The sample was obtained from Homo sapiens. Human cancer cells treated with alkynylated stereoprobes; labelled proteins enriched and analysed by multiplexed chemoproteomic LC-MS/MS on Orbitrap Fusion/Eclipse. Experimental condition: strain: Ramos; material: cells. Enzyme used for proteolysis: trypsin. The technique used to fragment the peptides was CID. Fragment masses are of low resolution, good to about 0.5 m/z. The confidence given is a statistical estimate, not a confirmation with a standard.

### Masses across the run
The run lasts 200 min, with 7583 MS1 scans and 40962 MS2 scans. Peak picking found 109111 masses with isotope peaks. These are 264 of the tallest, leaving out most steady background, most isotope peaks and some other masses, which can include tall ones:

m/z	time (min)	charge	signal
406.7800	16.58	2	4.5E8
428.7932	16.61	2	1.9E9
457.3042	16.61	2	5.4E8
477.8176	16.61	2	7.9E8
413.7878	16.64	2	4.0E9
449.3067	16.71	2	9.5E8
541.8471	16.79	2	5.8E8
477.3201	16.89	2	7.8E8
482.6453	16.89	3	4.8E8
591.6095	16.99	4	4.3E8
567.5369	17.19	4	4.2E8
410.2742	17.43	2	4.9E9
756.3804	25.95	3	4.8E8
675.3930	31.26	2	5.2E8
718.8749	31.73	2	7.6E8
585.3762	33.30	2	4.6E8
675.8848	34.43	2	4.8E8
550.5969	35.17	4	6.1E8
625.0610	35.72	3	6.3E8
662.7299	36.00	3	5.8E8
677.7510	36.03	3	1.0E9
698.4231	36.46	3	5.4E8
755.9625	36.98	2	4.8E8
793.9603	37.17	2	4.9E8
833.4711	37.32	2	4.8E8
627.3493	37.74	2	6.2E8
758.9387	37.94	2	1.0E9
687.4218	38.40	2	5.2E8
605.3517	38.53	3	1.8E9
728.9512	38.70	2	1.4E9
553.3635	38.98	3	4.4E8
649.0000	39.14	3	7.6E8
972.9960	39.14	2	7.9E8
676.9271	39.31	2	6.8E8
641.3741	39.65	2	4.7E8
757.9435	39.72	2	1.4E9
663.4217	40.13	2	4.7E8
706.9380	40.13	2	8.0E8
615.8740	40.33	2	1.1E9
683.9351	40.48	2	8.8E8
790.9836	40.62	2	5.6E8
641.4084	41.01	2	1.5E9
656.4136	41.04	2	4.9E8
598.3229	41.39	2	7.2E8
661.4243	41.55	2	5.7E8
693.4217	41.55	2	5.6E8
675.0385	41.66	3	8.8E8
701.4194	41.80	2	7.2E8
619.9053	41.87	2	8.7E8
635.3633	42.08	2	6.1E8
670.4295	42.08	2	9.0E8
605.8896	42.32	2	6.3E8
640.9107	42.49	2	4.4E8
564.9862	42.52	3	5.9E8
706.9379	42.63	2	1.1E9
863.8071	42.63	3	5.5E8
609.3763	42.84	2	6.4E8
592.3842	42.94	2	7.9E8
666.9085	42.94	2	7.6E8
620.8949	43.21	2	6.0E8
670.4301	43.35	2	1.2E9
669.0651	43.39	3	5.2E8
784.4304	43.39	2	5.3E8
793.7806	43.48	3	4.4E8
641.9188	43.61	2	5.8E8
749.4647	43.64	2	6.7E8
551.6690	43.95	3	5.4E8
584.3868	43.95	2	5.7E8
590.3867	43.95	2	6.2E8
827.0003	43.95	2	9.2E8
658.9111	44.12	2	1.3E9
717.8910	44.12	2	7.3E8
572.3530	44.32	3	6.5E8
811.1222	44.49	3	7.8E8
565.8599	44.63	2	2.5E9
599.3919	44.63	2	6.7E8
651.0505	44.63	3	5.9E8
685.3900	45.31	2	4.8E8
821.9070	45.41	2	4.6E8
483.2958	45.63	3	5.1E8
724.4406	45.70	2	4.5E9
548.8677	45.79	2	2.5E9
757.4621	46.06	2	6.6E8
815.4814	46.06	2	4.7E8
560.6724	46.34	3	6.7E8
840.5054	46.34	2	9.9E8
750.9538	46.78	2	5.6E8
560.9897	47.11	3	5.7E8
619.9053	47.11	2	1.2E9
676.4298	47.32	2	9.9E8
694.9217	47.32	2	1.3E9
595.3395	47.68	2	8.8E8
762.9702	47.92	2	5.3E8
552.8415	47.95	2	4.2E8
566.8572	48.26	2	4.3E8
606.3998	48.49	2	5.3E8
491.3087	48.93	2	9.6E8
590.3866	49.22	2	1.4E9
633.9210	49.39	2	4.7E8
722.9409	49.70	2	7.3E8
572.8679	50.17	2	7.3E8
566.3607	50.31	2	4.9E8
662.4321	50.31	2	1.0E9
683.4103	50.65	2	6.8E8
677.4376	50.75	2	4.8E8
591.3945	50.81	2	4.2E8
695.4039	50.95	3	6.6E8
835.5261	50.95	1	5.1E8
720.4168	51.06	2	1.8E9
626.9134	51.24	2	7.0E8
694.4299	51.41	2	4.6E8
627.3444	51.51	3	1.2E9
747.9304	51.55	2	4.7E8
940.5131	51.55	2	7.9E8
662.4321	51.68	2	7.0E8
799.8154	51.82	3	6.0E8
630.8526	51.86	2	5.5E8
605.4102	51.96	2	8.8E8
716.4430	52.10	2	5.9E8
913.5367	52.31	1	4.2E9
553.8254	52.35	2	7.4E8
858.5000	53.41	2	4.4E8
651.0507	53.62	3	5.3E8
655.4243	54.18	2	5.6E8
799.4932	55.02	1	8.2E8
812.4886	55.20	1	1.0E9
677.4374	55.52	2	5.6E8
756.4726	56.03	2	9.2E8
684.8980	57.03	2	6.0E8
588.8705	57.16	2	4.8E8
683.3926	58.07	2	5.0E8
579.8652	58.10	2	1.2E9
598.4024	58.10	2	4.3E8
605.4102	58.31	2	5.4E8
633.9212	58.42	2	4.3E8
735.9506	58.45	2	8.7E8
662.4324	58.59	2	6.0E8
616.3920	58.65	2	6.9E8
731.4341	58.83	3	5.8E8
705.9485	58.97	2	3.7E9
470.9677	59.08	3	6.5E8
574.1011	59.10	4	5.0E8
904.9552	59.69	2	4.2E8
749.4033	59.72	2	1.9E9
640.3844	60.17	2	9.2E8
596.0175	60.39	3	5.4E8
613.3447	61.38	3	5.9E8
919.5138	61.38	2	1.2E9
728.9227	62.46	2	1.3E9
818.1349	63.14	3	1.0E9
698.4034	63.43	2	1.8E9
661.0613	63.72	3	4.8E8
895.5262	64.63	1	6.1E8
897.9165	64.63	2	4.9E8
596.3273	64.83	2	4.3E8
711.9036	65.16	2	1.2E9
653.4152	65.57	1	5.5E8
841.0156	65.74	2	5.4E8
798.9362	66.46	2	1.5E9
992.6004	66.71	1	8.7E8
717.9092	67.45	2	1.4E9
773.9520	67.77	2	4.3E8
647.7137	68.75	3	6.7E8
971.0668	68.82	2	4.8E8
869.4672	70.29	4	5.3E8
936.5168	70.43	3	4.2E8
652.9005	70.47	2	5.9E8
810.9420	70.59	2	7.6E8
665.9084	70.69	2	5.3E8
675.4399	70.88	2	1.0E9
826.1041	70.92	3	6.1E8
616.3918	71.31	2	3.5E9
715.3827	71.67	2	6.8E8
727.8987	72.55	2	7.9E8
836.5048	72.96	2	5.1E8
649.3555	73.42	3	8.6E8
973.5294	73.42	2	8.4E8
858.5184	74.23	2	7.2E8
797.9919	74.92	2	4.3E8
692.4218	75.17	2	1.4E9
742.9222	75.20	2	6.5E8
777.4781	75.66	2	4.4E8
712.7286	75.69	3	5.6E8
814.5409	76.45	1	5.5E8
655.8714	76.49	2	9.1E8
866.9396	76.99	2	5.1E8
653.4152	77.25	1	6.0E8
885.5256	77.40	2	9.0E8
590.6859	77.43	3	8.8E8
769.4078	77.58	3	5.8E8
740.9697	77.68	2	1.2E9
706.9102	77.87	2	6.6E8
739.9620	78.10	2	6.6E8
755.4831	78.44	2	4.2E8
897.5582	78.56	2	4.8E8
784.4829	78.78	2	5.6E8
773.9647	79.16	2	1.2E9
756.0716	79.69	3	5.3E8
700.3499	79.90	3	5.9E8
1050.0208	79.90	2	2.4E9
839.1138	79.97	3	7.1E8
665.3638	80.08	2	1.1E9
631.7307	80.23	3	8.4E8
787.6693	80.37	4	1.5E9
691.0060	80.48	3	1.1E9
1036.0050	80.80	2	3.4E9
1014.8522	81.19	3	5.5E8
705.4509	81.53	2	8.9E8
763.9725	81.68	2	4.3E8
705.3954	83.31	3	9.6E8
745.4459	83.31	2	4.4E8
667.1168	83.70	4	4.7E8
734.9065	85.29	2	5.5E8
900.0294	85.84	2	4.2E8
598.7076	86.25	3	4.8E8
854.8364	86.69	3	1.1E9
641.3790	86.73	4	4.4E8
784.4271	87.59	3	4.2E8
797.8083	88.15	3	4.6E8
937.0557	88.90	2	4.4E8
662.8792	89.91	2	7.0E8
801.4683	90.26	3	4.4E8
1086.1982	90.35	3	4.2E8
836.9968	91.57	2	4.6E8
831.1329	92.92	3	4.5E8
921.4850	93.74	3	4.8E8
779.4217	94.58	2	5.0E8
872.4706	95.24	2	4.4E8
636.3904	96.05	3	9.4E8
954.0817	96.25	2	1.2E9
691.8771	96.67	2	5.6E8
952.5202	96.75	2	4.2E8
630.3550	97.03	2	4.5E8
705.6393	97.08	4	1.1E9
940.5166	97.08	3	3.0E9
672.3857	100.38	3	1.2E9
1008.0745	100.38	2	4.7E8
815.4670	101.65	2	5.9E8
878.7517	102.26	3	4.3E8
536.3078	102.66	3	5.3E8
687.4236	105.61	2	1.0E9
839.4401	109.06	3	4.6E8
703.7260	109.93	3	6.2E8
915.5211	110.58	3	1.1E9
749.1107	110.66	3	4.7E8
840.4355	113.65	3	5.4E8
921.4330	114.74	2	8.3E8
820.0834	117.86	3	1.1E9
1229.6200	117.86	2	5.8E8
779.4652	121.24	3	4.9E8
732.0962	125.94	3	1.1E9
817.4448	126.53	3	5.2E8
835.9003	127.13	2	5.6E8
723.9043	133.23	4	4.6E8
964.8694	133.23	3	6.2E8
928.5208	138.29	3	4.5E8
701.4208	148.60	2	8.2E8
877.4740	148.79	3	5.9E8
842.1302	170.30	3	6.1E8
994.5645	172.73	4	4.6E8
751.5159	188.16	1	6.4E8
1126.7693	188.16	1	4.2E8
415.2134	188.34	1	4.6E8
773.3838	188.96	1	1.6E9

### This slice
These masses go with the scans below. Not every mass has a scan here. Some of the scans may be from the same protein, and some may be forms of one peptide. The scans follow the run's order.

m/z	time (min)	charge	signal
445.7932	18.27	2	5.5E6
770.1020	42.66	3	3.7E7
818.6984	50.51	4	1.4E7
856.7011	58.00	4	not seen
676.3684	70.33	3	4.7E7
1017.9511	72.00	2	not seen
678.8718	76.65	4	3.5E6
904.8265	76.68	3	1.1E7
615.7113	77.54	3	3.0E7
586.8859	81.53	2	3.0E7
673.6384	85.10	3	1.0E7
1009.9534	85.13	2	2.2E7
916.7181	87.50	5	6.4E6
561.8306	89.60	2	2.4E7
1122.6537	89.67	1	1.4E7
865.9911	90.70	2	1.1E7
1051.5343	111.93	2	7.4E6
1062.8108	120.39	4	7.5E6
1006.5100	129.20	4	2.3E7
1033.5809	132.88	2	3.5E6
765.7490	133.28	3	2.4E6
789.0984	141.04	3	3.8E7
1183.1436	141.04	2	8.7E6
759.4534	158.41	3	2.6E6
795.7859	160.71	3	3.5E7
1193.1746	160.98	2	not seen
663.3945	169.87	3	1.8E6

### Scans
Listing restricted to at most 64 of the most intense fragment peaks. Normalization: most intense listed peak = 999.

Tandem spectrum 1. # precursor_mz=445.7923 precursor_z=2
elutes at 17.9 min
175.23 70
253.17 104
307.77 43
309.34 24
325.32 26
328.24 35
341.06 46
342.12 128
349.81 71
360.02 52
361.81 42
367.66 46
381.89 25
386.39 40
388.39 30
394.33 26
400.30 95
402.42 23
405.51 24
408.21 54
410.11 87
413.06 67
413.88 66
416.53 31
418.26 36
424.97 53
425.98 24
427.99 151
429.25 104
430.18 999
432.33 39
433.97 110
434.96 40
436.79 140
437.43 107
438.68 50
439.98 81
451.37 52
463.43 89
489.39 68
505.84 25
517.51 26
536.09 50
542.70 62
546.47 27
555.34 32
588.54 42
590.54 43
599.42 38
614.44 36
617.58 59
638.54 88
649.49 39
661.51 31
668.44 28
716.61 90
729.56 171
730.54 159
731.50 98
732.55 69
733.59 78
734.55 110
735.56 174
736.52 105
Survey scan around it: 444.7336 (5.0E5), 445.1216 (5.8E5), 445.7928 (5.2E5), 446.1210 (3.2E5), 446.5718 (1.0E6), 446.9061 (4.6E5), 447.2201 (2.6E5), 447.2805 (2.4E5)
Proposed peptides: none found

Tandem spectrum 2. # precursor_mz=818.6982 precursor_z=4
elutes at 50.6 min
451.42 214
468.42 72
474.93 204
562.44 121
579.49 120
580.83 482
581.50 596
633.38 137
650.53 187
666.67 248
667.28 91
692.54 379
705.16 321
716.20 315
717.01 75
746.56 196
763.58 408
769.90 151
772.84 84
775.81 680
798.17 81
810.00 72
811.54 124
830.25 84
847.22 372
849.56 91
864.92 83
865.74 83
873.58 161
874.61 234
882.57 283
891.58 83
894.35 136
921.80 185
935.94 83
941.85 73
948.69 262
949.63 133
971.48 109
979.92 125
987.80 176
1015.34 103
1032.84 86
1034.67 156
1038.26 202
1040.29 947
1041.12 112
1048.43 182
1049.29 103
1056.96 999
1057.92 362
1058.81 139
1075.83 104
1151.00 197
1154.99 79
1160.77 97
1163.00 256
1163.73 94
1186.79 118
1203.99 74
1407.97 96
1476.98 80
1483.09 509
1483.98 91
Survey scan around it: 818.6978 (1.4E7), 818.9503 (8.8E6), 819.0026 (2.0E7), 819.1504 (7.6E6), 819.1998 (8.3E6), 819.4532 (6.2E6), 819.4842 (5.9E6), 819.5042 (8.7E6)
Proposed peptides:
1) [+304.2071]-YLTEHPDPNNENIVGYNNK[+304.2071]K[+304.2071]	0.99
Source protein: Pre-mRNA-processing-splicing factor 8 (PRPF8, Q6P2Q9)
Identified fragments:
- y1, 451.42
- y7^2, 716.20
- y8^2, 772.84
- y10^2, 894.35
- y13^2, 1056.96
- y13^3, 705.16
- y15^2, 1163.00
- y15^3, 775.81
- b1, 468.42
- b2, 581.50
- b4, 811.54
- b5, 948.69
- b5^2, 474.93
- b7, 1160.77
- b7^2, 580.83
- b13^2, 921.80
- b14^2, 971.48
- y6^2 or y12-18^3, 666.67
- b5 iso1, 949.63

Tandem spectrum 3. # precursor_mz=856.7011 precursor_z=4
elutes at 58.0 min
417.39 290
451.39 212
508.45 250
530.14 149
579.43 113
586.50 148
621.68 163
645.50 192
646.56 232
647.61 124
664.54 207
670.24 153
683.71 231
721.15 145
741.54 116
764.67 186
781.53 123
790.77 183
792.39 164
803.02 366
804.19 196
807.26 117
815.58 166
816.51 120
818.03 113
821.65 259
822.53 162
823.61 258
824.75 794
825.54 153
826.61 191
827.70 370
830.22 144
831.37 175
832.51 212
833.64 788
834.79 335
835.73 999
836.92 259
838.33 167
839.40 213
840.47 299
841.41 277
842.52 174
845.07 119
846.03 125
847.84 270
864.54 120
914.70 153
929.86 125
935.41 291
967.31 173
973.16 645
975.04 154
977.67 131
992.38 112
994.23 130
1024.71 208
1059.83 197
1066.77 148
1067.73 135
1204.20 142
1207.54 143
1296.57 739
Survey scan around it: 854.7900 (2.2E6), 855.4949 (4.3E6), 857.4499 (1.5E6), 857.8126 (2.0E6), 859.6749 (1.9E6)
Proposed peptides:
1) [+304.2071]-SIAAC[+57.0215]HNVGLLAHDGQVNEDGQPDLGK[+304.2071]	0.99
Source protein: Cytochrome c oxidase assembly factor 7 (COA7, Q96BR5)
Identified fragments:
- y1, 451.39
- y2, 508.45
- y3, 621.68
- y5, 833.64
- y13^2, 831.37
- y21^3, 827.70
- b7^2, 530.14
- b8^2, 579.43
- b10^2, 664.54
- b11^2, 721.15
- b13^2, 824.75
- b16^2, 975.04
- b17^2, 1024.71
- b22^2, 1296.57
- b25^3, 973.16
- y5-18, 815.58
- y5 iso1, 834.79

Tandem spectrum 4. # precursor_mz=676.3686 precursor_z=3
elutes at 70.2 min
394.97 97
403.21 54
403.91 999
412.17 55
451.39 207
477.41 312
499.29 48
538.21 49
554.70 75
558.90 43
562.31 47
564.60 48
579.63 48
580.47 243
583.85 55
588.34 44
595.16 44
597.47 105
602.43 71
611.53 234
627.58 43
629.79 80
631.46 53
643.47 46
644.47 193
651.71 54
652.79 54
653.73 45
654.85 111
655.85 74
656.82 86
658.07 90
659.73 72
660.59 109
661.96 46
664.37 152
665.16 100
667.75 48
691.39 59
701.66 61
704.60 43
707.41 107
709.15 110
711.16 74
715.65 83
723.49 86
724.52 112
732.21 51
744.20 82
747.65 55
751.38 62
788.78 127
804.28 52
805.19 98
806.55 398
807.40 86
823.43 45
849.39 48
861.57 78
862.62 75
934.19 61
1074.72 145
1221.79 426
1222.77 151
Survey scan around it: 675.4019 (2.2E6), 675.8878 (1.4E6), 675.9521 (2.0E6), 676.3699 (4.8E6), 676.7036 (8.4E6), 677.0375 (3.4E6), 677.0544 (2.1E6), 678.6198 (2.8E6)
Proposed peptides: unknown

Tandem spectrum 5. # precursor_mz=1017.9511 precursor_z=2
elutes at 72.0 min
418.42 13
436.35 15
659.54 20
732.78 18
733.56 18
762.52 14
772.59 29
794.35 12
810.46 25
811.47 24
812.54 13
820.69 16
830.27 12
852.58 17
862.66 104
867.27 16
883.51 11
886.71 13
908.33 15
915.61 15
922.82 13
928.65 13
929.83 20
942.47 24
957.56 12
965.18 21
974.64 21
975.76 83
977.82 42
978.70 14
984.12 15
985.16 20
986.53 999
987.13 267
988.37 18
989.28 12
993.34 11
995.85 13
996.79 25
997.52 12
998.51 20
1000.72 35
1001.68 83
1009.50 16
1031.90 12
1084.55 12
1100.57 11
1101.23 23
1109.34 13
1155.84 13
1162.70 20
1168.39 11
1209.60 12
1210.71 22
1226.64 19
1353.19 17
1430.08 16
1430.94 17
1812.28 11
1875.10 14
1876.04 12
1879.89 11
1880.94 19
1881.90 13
Proposed peptides:
1) [+304.2071]-MGGM[+15.9949]EGPFGGGMENMGR	0.65
2) [+304.2071]-M[+15.9949]GGMEGPFGGGMENMGR	0.20
The peaks do not settle the modification site.
Source protein: Heterogeneous nuclear ribonucleoprotein M (HNRNPM, P52272)
Identified fragments under the best match: none

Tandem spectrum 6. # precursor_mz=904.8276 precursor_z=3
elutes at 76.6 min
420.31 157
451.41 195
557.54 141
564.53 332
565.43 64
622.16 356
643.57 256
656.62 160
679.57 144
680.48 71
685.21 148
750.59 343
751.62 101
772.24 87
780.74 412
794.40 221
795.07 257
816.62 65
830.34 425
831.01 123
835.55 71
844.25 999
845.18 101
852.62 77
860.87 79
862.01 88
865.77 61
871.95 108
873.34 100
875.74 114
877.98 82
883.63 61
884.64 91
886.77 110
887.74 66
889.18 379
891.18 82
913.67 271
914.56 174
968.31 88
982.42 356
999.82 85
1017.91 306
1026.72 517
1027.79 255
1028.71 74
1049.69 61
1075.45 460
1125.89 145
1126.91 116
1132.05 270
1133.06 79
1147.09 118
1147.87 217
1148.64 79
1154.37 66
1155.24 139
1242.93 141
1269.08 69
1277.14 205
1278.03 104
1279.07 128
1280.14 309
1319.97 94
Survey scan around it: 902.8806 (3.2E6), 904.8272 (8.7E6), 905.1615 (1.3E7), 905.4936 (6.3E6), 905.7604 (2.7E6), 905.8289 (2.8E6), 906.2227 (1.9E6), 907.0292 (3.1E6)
Proposed peptides:
1) [+304.2071]-DK[+304.2071]FNEC[+47.9847]GHVLYADIK[+304.2071]	0.85
Source protein: Heterogeneous nuclear ribonucleoprotein M (HNRNPM, P52272)
Identified fragments:
- y1, 451.41
- y2, 564.53
- y3, 679.57
- y4, 750.59
- y5, 913.67
- y6, 1026.72
- y7, 1125.89
- y9, 1319.97
- y14^2, 1147.09
- b1, 420.31
- b2, 852.62
- b3, 999.82
- b4^2, 557.54
- b5, 1242.93
- b5^2, 622.16
- b8^2, 794.40
- b9^2, 844.25
- b11^2, 982.42
- b12^2, 1017.91
- b13^2, 1075.45
- b14^2, 1132.05
- y2 iso1, 565.43
- y3 iso1, 680.48
- y4 iso1, 751.62
- y5 iso1, 914.56
- y6 iso1, 1027.79
- y7 iso1, 1126.91

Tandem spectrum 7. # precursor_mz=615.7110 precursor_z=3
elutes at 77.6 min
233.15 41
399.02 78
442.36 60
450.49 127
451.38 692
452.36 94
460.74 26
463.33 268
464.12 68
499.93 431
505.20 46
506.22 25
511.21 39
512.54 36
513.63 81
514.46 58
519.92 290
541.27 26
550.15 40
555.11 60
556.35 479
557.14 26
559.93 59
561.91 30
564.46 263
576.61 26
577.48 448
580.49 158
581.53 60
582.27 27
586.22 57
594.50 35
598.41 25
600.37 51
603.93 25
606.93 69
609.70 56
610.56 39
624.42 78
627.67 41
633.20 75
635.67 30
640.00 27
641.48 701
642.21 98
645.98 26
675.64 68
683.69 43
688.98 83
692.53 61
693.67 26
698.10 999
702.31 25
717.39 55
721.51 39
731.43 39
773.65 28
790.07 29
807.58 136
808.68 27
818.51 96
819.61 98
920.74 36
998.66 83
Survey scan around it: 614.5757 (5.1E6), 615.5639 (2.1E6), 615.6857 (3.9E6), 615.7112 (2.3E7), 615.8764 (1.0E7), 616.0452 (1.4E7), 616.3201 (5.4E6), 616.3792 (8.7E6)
Proposed peptides:
1) [+304.2071]-HLQLELDQLK[+304.2071]	0.99
Source protein: SUN domain-containing protein 1 (SUN1, O94901)
Identified fragments:
- y1, 451.38
- y2, 564.46
- y3, 692.53
- y4, 807.58
- y5, 920.74
- y8^2, 645.98
- b1, 442.36
- b5^2, 463.33
- b6^2, 519.92
- b7^2, 577.48
- b8^2, 641.48
- b9^2, 698.10
- b9-18^2, 688.98
- y1 iso1, 452.36
- y3 iso1, 693.67
- y4 iso1, 808.68

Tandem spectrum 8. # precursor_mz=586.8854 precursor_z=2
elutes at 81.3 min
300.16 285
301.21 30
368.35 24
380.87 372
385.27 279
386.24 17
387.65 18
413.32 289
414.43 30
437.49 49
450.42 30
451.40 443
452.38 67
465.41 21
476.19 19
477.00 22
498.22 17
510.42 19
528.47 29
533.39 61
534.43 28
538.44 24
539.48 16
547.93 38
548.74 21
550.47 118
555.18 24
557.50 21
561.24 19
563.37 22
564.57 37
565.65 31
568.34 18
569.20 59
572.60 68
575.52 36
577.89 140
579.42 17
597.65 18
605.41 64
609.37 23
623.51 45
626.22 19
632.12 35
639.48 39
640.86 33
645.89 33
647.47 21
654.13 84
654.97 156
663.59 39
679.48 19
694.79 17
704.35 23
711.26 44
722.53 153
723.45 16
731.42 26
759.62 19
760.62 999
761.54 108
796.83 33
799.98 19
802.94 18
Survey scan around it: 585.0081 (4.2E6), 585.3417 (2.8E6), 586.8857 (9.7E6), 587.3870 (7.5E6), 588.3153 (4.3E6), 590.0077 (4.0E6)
Proposed peptides:
1) ALDIPLVK[+304.2071]	0.98
Source protein: Pre-mRNA-processing-splicing factor 8 (PRPF8, Q6P2Q9)
Identified fragments:
- y1, 451.40
- y2, 550.47
- y3, 663.59
- y4, 760.62
- y4^2, 380.87
- b3, 300.16
- b4, 413.32
- b6, 623.51
- b7, 722.53
- b6-18, 605.41
- a4, 385.27
- p-18^2, 577.89
- b4 iso1, 414.43
- y1 iso1, 452.38
- b7 iso1, 723.45
- y4 iso1, 761.54

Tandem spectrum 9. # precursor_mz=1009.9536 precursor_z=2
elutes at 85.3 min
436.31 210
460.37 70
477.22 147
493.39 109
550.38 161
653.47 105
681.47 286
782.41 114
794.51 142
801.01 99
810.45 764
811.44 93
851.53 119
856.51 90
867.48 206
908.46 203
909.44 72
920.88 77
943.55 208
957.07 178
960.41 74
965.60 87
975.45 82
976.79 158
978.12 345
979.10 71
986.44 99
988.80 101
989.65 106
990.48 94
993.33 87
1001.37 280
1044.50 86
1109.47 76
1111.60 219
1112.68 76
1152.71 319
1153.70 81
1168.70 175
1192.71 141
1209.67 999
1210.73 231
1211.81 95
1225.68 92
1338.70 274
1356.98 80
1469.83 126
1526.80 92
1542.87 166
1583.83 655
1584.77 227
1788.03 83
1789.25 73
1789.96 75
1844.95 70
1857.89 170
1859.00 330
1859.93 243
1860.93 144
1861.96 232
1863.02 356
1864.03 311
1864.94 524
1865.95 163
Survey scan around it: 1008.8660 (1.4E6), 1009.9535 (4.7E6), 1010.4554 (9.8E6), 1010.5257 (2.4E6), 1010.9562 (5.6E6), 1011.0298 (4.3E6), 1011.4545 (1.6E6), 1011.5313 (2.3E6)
Proposed peptides:
1) [+304.2071]-MGGMEGPFGGGMENMGR	0.99
Source protein: Heterogeneous nuclear ribonucleoprotein M (HNRNPM, P52272)
Identified fragments:
- y4, 477.22
- y7, 794.51
- y8, 851.53
- y9, 908.46
- y11, 1152.71
- y12, 1209.67
- y13, 1338.70
- y14, 1469.83
- y15, 1526.80
- y16, 1583.83
- b1, 436.31
- b2, 493.39
- b3, 550.38
- b4, 681.47
- b5, 810.45
- b6, 867.48
- b8, 1111.60
- b9, 1168.70
- b10, 1225.68
- b13, 1542.87
- b15, 1788.03
- b16, 1844.95
- y4-17, 460.37
- a4, 653.47
- a5, 782.41
- p-18^2, 1001.37
- b5 iso1, 811.44
- y9 iso1, 909.44
- b8 iso1, 1112.68
- y11 iso1, 1153.70
- y12 iso1, 1210.73
- y16 iso1, 1584.77

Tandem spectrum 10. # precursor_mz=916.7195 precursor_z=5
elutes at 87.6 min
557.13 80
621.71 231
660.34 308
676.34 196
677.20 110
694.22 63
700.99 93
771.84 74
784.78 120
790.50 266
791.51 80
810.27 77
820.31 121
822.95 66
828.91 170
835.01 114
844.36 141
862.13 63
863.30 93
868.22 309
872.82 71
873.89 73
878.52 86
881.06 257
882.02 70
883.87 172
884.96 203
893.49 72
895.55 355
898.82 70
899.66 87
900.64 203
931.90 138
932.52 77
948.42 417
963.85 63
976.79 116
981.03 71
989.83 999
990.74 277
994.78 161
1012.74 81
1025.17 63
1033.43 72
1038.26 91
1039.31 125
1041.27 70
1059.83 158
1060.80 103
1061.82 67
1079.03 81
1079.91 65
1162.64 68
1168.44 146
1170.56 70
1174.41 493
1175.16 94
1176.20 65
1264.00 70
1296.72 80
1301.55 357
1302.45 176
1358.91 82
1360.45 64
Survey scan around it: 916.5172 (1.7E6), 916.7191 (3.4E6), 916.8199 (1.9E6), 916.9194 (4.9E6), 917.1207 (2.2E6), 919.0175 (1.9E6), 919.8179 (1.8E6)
Proposed peptides:
1) [+304.2071]-SDSPVPTAPTSGGPK[+304.2071]PSTASAVPELATDPELEK[+304.2071]K[+304.2071] picked at isotope +1	0.85
Source protein: N(6)-adenosine-methyltransferase catalytic subunit METTL3 (METTL3, Q86U44)
Identified fragments:
- y2, 883.87
- y3, 1012.74
- y8^2, 784.78
- y9^2, 820.31
- y12^2, 989.83
- y13^2, 1039.31
- y19^2, 1296.72
- y21^3, 1041.27
- y26^3, 1174.41
- y29^3, 1264.00
- b5, 790.50
- b8, 1059.83
- b22^2, 1301.55
- b15^2 or y3-18, 994.78
- b5 iso1, 791.51
- b8 iso1, 1060.80

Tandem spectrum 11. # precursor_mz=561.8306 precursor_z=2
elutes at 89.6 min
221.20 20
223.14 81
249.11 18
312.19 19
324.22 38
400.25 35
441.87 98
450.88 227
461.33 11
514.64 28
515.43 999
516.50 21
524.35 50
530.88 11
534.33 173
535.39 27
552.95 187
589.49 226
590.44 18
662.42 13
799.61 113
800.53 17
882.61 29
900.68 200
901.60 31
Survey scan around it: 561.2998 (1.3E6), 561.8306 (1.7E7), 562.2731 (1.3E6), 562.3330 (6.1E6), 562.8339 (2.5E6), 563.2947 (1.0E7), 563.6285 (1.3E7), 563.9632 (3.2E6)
Proposed peptides:
1) [+304.2071]-GVQPLTFG	0.99
Source protein: Cytochrome c oxidase assembly factor 7 (COA7, Q96BR5)
Identified fragments:
- y2, 223.14
- y3, 324.22
- y5, 534.33
- y6, 662.42
- b2, 461.33
- b3, 589.49
- b5, 799.61
- b6, 900.68
- b6-18, 882.61
- p-18^2, 552.95
- y5 iso1, 535.39
- b3 iso1, 590.44
- b5 iso1, 800.53
- b6 iso1, 901.60

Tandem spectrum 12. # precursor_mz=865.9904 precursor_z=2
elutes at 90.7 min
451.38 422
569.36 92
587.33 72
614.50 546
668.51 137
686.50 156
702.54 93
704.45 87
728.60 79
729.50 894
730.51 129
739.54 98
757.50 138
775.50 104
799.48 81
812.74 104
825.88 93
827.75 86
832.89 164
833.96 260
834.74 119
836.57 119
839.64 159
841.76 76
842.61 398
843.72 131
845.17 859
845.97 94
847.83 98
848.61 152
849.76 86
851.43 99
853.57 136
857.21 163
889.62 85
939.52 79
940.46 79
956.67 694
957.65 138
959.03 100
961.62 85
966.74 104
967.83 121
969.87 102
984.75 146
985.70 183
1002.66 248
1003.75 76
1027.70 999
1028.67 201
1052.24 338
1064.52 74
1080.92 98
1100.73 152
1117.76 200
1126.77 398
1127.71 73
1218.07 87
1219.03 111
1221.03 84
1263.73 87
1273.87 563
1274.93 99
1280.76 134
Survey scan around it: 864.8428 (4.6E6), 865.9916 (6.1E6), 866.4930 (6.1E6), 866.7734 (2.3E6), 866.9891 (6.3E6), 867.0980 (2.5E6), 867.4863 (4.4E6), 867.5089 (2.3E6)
Proposed peptides:
1) LGSTVFVANLDYK[+304.2071]	0.99
Source protein: Heterogeneous nuclear ribonucleoprotein M (HNRNPM, P52272)
Identified fragments:
- y1, 451.38
- y2, 614.50
- y3, 729.50
- y4, 842.61
- y5, 956.67
- y6, 1027.70
- y7, 1126.77
- y8, 1273.87
- b7, 704.45
- b8, 775.50
- b9, 889.62
- b10, 1002.66
- b11, 1117.76
- b12, 1280.76
- y5-17, 939.52
- y10-18^2, 728.60
- b6-18, 587.33
- b7-18, 686.50
- b8-18, 757.50
- b10-18, 984.75
- b10-17, 985.70
- b11-17, 1100.73
- b12-17, 1263.73
- p-18^2, 857.21
- y3 iso1, 730.51
- y4 iso1, 843.72
- y5 iso1, 957.65
- b10 iso1, 1003.75
- y6 iso1, 1028.67
- y7 iso1, 1127.71
- y8 iso1, 1274.93

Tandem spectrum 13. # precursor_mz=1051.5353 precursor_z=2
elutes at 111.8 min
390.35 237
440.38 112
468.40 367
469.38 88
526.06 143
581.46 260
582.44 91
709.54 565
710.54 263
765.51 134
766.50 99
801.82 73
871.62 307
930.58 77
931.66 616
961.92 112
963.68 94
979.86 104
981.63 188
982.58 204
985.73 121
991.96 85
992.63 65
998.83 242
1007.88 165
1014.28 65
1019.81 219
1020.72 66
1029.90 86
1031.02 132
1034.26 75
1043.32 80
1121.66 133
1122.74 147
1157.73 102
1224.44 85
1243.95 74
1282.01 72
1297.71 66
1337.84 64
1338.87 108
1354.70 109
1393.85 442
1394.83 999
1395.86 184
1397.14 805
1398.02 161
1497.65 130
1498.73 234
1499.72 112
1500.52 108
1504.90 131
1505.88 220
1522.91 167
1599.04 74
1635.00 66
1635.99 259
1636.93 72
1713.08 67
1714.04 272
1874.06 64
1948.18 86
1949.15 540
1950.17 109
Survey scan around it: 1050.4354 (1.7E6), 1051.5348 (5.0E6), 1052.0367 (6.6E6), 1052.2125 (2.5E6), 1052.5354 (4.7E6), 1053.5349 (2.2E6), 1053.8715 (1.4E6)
Proposed peptides:
1) [+304.2071]-YIQPWESEFIDSQR	0.99
Source protein: Pre-mRNA-processing-splicing factor 8 (PRPF8, Q6P2Q9)
Identified fragments:
- y3, 390.35
- y6, 765.51
- y8, 981.63
- y11, 1393.85
- y13, 1635.00
- b1, 468.40
- b2, 581.46
- b3, 709.54
- b5, 992.63
- b6, 1121.66
- b8, 1337.84
- b11, 1713.08
- a1, 440.38
- b1 iso1, 469.38
- b2 iso1, 582.44
- b3 iso1, 710.54

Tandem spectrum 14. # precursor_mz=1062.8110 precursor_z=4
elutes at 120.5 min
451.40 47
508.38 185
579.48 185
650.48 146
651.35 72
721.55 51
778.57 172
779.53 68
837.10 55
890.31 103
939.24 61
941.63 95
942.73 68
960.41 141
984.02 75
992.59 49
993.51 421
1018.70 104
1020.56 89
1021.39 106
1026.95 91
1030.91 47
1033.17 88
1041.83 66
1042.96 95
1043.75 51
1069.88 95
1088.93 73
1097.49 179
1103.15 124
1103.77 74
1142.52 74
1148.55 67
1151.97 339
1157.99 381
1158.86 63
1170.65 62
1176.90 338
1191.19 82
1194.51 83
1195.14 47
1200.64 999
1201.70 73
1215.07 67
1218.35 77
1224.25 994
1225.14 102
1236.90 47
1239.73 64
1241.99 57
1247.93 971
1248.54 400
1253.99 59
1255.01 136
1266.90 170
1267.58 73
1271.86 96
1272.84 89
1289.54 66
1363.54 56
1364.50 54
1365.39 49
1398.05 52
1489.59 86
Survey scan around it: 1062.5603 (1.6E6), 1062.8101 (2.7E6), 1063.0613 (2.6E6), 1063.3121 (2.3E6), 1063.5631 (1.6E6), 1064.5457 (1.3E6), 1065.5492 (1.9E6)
Proposed peptides: unassigned

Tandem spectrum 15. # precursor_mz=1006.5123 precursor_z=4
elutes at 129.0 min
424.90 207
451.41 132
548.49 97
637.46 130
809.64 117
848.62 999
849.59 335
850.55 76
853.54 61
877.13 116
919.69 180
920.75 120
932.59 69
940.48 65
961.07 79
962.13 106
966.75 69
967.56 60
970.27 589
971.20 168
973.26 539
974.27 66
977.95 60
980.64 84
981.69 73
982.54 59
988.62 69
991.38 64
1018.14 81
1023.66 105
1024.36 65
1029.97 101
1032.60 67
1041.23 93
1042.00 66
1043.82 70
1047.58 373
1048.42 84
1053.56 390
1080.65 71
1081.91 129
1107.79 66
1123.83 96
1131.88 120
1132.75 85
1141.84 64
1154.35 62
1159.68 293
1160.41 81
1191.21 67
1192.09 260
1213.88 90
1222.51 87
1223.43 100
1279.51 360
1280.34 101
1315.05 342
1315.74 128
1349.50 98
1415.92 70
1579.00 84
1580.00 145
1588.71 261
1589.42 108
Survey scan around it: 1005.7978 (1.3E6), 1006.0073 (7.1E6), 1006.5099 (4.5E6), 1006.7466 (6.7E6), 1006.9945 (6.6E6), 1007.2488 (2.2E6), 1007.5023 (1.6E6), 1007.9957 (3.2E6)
Proposed peptides: no confident match

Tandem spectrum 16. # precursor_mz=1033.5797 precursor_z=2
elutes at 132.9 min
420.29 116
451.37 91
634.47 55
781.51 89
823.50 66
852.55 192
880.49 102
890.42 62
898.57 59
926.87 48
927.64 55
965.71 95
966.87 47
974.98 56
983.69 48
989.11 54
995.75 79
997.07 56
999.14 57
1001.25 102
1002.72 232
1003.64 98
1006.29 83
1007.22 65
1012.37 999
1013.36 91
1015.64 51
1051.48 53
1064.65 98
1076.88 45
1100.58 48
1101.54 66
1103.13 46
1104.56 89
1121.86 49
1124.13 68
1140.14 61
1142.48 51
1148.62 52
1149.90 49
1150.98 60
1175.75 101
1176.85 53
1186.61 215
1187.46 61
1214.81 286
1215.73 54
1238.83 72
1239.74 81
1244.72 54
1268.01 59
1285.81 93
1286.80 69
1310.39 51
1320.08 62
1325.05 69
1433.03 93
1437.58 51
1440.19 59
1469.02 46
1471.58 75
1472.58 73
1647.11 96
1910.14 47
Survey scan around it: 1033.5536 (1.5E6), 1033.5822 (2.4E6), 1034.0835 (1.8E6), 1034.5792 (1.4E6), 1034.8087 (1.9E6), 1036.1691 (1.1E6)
Proposed peptides:
1) [+304.2071]-DLTFAPDGSLILVSASR	0.90
Source protein: WD repeat and SOCS box-containing protein 1 (WSB1, Q9Y6I7)
Identified fragments:
- y10, 1002.72
- y12, 1214.81
- y13, 1285.81
- y14, 1433.03
- b3, 634.47
- b4, 781.51
- b5, 852.55
- b7, 1064.65
- y9-18, 927.64
- y4 or b1, 420.29
- b13 or y16, 1647.11
- y10 iso1, 1003.64
- y12 iso1, 1215.73
- y13 iso1, 1286.80

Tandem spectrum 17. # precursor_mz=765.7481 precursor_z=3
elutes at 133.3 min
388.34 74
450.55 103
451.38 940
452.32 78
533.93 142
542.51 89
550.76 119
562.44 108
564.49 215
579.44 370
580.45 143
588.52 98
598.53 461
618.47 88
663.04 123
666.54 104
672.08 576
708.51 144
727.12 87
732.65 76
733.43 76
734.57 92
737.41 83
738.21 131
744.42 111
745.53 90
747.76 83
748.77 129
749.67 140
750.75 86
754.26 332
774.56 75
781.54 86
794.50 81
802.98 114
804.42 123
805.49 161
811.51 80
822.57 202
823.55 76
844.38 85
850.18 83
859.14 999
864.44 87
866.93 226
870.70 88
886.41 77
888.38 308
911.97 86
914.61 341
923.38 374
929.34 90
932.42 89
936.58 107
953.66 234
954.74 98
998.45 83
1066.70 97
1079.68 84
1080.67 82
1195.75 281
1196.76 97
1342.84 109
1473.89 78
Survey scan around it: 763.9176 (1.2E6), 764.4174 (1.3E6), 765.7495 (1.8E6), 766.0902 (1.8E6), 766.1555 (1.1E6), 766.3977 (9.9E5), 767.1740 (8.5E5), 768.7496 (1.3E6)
Proposed peptides:
1) [+304.2071]-LSIYGDLEFMNEQK[+304.2071]	0.99
Source protein: Transmembrane protein 59 (TMEM59, Q9BXS4)
Identified fragments:
- y1, 451.38
- y2, 579.44
- y3, 708.51
- y4, 822.57
- b3, 618.47
- b4, 781.54
- b7, 1066.70
- b7^2, 533.93
- b8, 1195.75
- b8^2, 598.53
- b10, 1473.89
- b10^2, 737.41
- b11^2, 794.50
- b12^2, 859.14
- b13^2, 923.38
- y2-17, 562.44
- y4-17, 805.49
- b12-18^2, 850.18
- b9-18^2 or y8-18^2, 663.04
- y8^2 or b9^2, 672.08
- y5 or b6, 953.66
- b9 or y8, 1342.84
- y1 iso1, 452.32
- y2 iso1, 580.45
- y4 iso1, 823.55
- b8 iso1, 1196.76

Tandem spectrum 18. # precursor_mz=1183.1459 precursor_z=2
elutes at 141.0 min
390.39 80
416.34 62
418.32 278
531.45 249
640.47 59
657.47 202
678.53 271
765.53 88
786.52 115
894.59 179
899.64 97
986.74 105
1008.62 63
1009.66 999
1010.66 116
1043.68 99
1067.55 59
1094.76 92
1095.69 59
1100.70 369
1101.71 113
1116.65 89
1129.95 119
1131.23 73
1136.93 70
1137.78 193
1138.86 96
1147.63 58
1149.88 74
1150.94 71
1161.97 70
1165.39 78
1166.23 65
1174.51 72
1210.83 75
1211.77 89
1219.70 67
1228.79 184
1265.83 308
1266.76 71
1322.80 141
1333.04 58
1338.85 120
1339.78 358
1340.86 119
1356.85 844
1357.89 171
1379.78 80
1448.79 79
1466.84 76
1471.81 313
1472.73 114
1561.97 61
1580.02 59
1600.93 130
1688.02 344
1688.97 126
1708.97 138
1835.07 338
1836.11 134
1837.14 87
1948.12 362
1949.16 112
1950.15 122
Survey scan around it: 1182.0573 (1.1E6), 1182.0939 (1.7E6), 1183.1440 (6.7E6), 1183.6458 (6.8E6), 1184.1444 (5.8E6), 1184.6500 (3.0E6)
Proposed peptides:
1) [+304.2071]-LLFSEDQQGGSLEQLLQR	0.99
Source protein: SUN domain-containing protein 1 (SUN1, O94901)
Identified fragments:
- y3, 416.34
- y5, 657.47
- y6, 786.52
- y7, 899.64
- y8, 986.74
- y9, 1043.68
- y10, 1100.70
- y11, 1228.79
- y12, 1356.85
- y13, 1471.81
- y14, 1600.93
- y15, 1688.02
- y16, 1835.07
- y17, 1948.12
- b1, 418.32
- b2, 531.45
- b3, 678.53
- b4, 765.53
- b5, 894.59
- b6, 1009.66
- b7, 1137.78
- b8, 1265.83
- b9, 1322.80
- b10, 1379.78
- b11, 1466.84
- b12, 1580.02
- b13, 1708.97
- b15, 1950.15
- y5-17, 640.47
- y11-18, 1210.83
- y11-17, 1211.77
- y12-18, 1338.85
- y12-17, 1339.78
- b11-18, 1448.79
- b12-18, 1561.97
- a1, 390.39
- b6 iso1, 1010.66
- y10 iso1, 1101.71
- b7 iso1, 1138.86
- b8 iso1, 1266.76
- y12-17 iso1, 1340.86
- y12 iso1, 1357.89
- y13 iso1, 1472.73
- y15 iso1, 1688.97
- y16 iso1, 1836.11
- y17 iso1, 1949.16

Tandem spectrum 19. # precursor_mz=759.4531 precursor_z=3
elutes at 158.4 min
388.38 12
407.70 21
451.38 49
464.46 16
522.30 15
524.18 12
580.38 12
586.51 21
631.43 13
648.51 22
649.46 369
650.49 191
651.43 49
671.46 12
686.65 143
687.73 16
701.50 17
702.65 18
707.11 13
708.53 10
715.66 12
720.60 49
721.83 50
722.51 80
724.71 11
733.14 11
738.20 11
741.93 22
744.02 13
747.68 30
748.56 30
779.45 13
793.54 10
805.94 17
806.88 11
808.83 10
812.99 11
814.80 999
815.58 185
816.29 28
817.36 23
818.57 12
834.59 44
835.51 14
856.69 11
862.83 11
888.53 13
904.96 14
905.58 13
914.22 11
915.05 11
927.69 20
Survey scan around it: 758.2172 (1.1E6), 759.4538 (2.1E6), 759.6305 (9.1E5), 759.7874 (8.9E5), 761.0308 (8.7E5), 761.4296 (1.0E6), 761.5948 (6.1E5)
Proposed peptides:
1) [+304.2071]-ALLVLLDEEAANAPTK[+304.2071]	0.99
Source protein: PCNA-interacting partner (PARPBP, Q9NWS1)
Identified fragments:
- y1, 451.38
- y3, 649.46
- y4, 720.60
- y5, 834.59
- b6, 927.69
- b8^2, 586.51
- b10^2, 686.65
- b13^2, 814.80
- y3 iso1, 650.49
- y5 iso1, 835.51

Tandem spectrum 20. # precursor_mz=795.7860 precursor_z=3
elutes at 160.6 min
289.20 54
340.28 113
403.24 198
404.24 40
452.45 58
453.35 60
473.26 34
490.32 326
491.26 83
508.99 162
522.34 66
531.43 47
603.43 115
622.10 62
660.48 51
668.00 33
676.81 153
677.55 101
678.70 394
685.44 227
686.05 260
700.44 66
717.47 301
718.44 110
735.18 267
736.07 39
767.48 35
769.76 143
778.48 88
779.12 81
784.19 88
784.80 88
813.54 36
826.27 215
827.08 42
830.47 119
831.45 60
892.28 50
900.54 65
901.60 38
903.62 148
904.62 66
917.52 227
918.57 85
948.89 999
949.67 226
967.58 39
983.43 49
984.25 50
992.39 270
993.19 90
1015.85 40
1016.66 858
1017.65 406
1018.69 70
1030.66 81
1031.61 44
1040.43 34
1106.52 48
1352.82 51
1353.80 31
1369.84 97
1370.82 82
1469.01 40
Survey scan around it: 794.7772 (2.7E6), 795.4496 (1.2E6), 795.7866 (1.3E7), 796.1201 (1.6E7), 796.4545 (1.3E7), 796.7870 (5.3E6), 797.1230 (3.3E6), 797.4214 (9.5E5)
Proposed peptides:
1) [+304.2071]-IIEENIPELLSLNLSNNR	0.99
Source protein: Nuclear RNA export factor 1 (NXF1, Q9UBU9)
Identified fragments:
- y2, 289.20
- y3, 403.24
- y4, 490.32
- y5, 603.43
- y6, 717.47
- y7, 830.47
- y8, 917.52
- y9, 1030.66
- y12, 1369.84
- y12^2, 685.44
- b2, 531.43
- b3, 660.48
- b5, 903.62
- b6, 1016.66
- b6^2, 508.99
- b9^2, 678.70
- b10, 1469.01
- b10^2, 735.18
- b11^2, 778.48
- b13^2, 892.28
- b14^2, 948.89
- b15^2, 992.39
- y4-17, 473.26
- y6-17, 700.44
- y7-17, 813.54
- y8-17, 900.54
- y12-17, 1352.82
- b11-18^2, 769.76
- b12-18^2, 826.27
- y3 iso1, 404.24
- y4 iso1, 491.26
- y6 iso1, 718.44
- y7 iso1, 831.45
- y8-17 iso1, 901.60
- b5 iso1, 904.62
- y8 iso1, 918.57
- b6 iso1, 1017.65
- y9 iso1, 1031.61
- y12-17 iso1, 1353.80
- y12 iso1, 1370.82

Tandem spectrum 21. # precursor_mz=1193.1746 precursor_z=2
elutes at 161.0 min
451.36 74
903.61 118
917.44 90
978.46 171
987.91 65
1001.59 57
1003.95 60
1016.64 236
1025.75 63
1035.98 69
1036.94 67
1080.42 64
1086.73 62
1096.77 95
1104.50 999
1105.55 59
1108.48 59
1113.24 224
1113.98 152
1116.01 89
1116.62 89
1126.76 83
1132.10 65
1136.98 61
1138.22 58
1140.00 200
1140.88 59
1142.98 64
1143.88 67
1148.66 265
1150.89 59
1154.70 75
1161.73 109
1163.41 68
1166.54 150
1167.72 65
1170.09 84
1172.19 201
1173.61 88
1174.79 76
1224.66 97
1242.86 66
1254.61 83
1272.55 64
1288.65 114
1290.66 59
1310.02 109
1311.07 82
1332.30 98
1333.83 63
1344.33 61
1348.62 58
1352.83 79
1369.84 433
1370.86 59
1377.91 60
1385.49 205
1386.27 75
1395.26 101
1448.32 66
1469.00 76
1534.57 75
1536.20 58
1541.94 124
Same neutral mass as scan 20, in a different charge state and at about the same time. The peaks in common include scan 20's b5, b6, b10, y8 and y12.
Proposed peptides:
1) [+304.2071]-IIEENIPELLSLNLSNNR	0.90
Source protein: Nuclear RNA export factor 1 (NXF1, Q9UBU9)
Identified fragments:
- y8, 917.44
- y10, 1143.88
- y12, 1369.84
- b5, 903.61
- b6, 1016.64
- b8, 1242.86
- b10, 1469.00
- y10-17, 1126.76
- y12-17, 1352.83
- b7-17, 1096.77
- b8-18, 1224.66
- y12 iso1, 1370.86

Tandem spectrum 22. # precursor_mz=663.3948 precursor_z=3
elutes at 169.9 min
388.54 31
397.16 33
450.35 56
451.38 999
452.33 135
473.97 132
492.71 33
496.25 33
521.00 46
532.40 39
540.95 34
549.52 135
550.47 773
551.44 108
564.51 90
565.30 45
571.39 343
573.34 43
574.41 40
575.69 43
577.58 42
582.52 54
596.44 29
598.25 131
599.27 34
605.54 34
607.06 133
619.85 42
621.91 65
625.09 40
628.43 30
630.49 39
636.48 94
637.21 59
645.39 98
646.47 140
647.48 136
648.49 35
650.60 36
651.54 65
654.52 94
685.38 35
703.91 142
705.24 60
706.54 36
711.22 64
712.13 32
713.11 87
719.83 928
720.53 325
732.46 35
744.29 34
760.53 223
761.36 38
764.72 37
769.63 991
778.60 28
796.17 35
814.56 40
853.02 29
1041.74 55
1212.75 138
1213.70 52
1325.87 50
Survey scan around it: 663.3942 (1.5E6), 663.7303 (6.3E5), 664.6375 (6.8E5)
Proposed peptides:
1) EAVVNTQELLDLLVK[+304.2071]	0.55
Source protein: Pre-mRNA-processing-splicing factor 8 (PRPF8, Q6P2Q9), if the peptide is right
Identified fragments:
- y1, 451.38
- y2, 550.47
- b10^2, 549.52
- b11, 1212.75
- b11^2, 607.06
- b12, 1325.87
- b13^2, 719.83
- b14^2, 769.63
- y2-18, 532.40
- y3-18, 645.39
- y3-17, 646.47
- b6-18, 596.44
- b12-18^2, 654.52
- b14-18^2, 760.53
- y1 iso1, 452.33
- y2 iso1, 551.44
- b11 iso1, 1213.70

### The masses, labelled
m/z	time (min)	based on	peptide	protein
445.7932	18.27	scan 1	unknown	-
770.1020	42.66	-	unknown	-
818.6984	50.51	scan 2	[+304.2071]-YLTEHPDPNNENIVGYNNK[+304.2071]K[+304.2071]	PRPF8
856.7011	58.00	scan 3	[+304.2071]-SIAAC[+57.0215]HNVGLLAHDGQVNEDGQPDLGK[+304.2071]	COA7
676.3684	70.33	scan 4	unknown	-
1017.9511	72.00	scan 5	[+304.2071]-MGGM[+15.9949]EGPFGGGMENMGR (site uncertain)	HNRNPM
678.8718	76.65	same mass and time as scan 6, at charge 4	[+304.2071]-DK[+304.2071]FNEC[+47.9847]GHVLYADIK[+304.2071]	HNRNPM
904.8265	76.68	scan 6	[+304.2071]-DK[+304.2071]FNEC[+47.9847]GHVLYADIK[+304.2071]	HNRNPM
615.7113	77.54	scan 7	[+304.2071]-HLQLELDQLK[+304.2071]	SUN1
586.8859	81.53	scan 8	ALDIPLVK[+304.2071]	PRPF8
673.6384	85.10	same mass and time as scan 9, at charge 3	[+304.2071]-MGGMEGPFGGGMENMGR	HNRNPM
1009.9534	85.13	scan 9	[+304.2071]-MGGMEGPFGGGMENMGR	HNRNPM
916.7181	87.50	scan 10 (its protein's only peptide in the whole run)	[+304.2071]-SDSPVPTAPTSGGPK[+304.2071]PSTASAVPELATDPELEK[+304.2071]K[+304.2071] picked at isotope +1	METTL3 (rests on one peptide)
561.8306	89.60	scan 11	[+304.2071]-GVQPLTFG	COA7
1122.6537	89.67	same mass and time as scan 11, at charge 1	[+304.2071]-GVQPLTFG	COA7
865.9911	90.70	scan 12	LGSTVFVANLDYK[+304.2071]	HNRNPM
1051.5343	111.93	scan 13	[+304.2071]-YIQPWESEFIDSQR	PRPF8
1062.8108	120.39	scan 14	unknown	-
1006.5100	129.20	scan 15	unknown	-
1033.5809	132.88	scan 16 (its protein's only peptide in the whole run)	[+304.2071]-DLTFAPDGSLILVSASR	WSB1 (rests on one peptide)
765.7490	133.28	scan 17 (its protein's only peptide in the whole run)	[+304.2071]-LSIYGDLEFMNEQK[+304.2071]	TMEM59 (rests on one peptide)
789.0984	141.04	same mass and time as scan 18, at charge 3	[+304.2071]-LLFSEDQQGGSLEQLLQR	SUN1
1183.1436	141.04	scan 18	[+304.2071]-LLFSEDQQGGSLEQLLQR	SUN1
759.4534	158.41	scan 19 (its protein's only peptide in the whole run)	[+304.2071]-ALLVLLDEEAANAPTK[+304.2071]	PARPBP (rests on one peptide)
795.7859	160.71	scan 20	[+304.2071]-IIEENIPELLSLNLSNNR	NXF1
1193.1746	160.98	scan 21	[+304.2071]-IIEENIPELLSLNLSNNR	NXF1
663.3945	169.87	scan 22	EAVVNTQELLDLLVK[+304.2071] (uncertain)	PRPF8, if the peptide is right

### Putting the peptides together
- Scans 2, 8 and 13: 3 peptides of Pre-mRNA-processing-splicing factor 8 (PRPF8, Q6P2Q9). These scans cover residues 421-428, 1113-1132 and 1371-1384 of its 2335 residues. Scan 22 may belong here too.
- Scans 3 and 11: 2 peptides of Cytochrome c oxidase assembly factor 7 (COA7, Q96BR5). These scans cover residues 107-133 and 224-231 of its 231 residues.
- Scans 5, 6, 9 and 12: 3 peptides of Heterogeneous nuclear ribonucleoprotein M (HNRNPM, P52272). These scans cover residues 202-214, 346-362 and 671-685 of its 730 residues.
- Scans 7 and 18: 2 peptides of SUN domain-containing protein 1 (SUN1, O94901). These scans cover residues 477-486 and 519-536 of its 785 residues.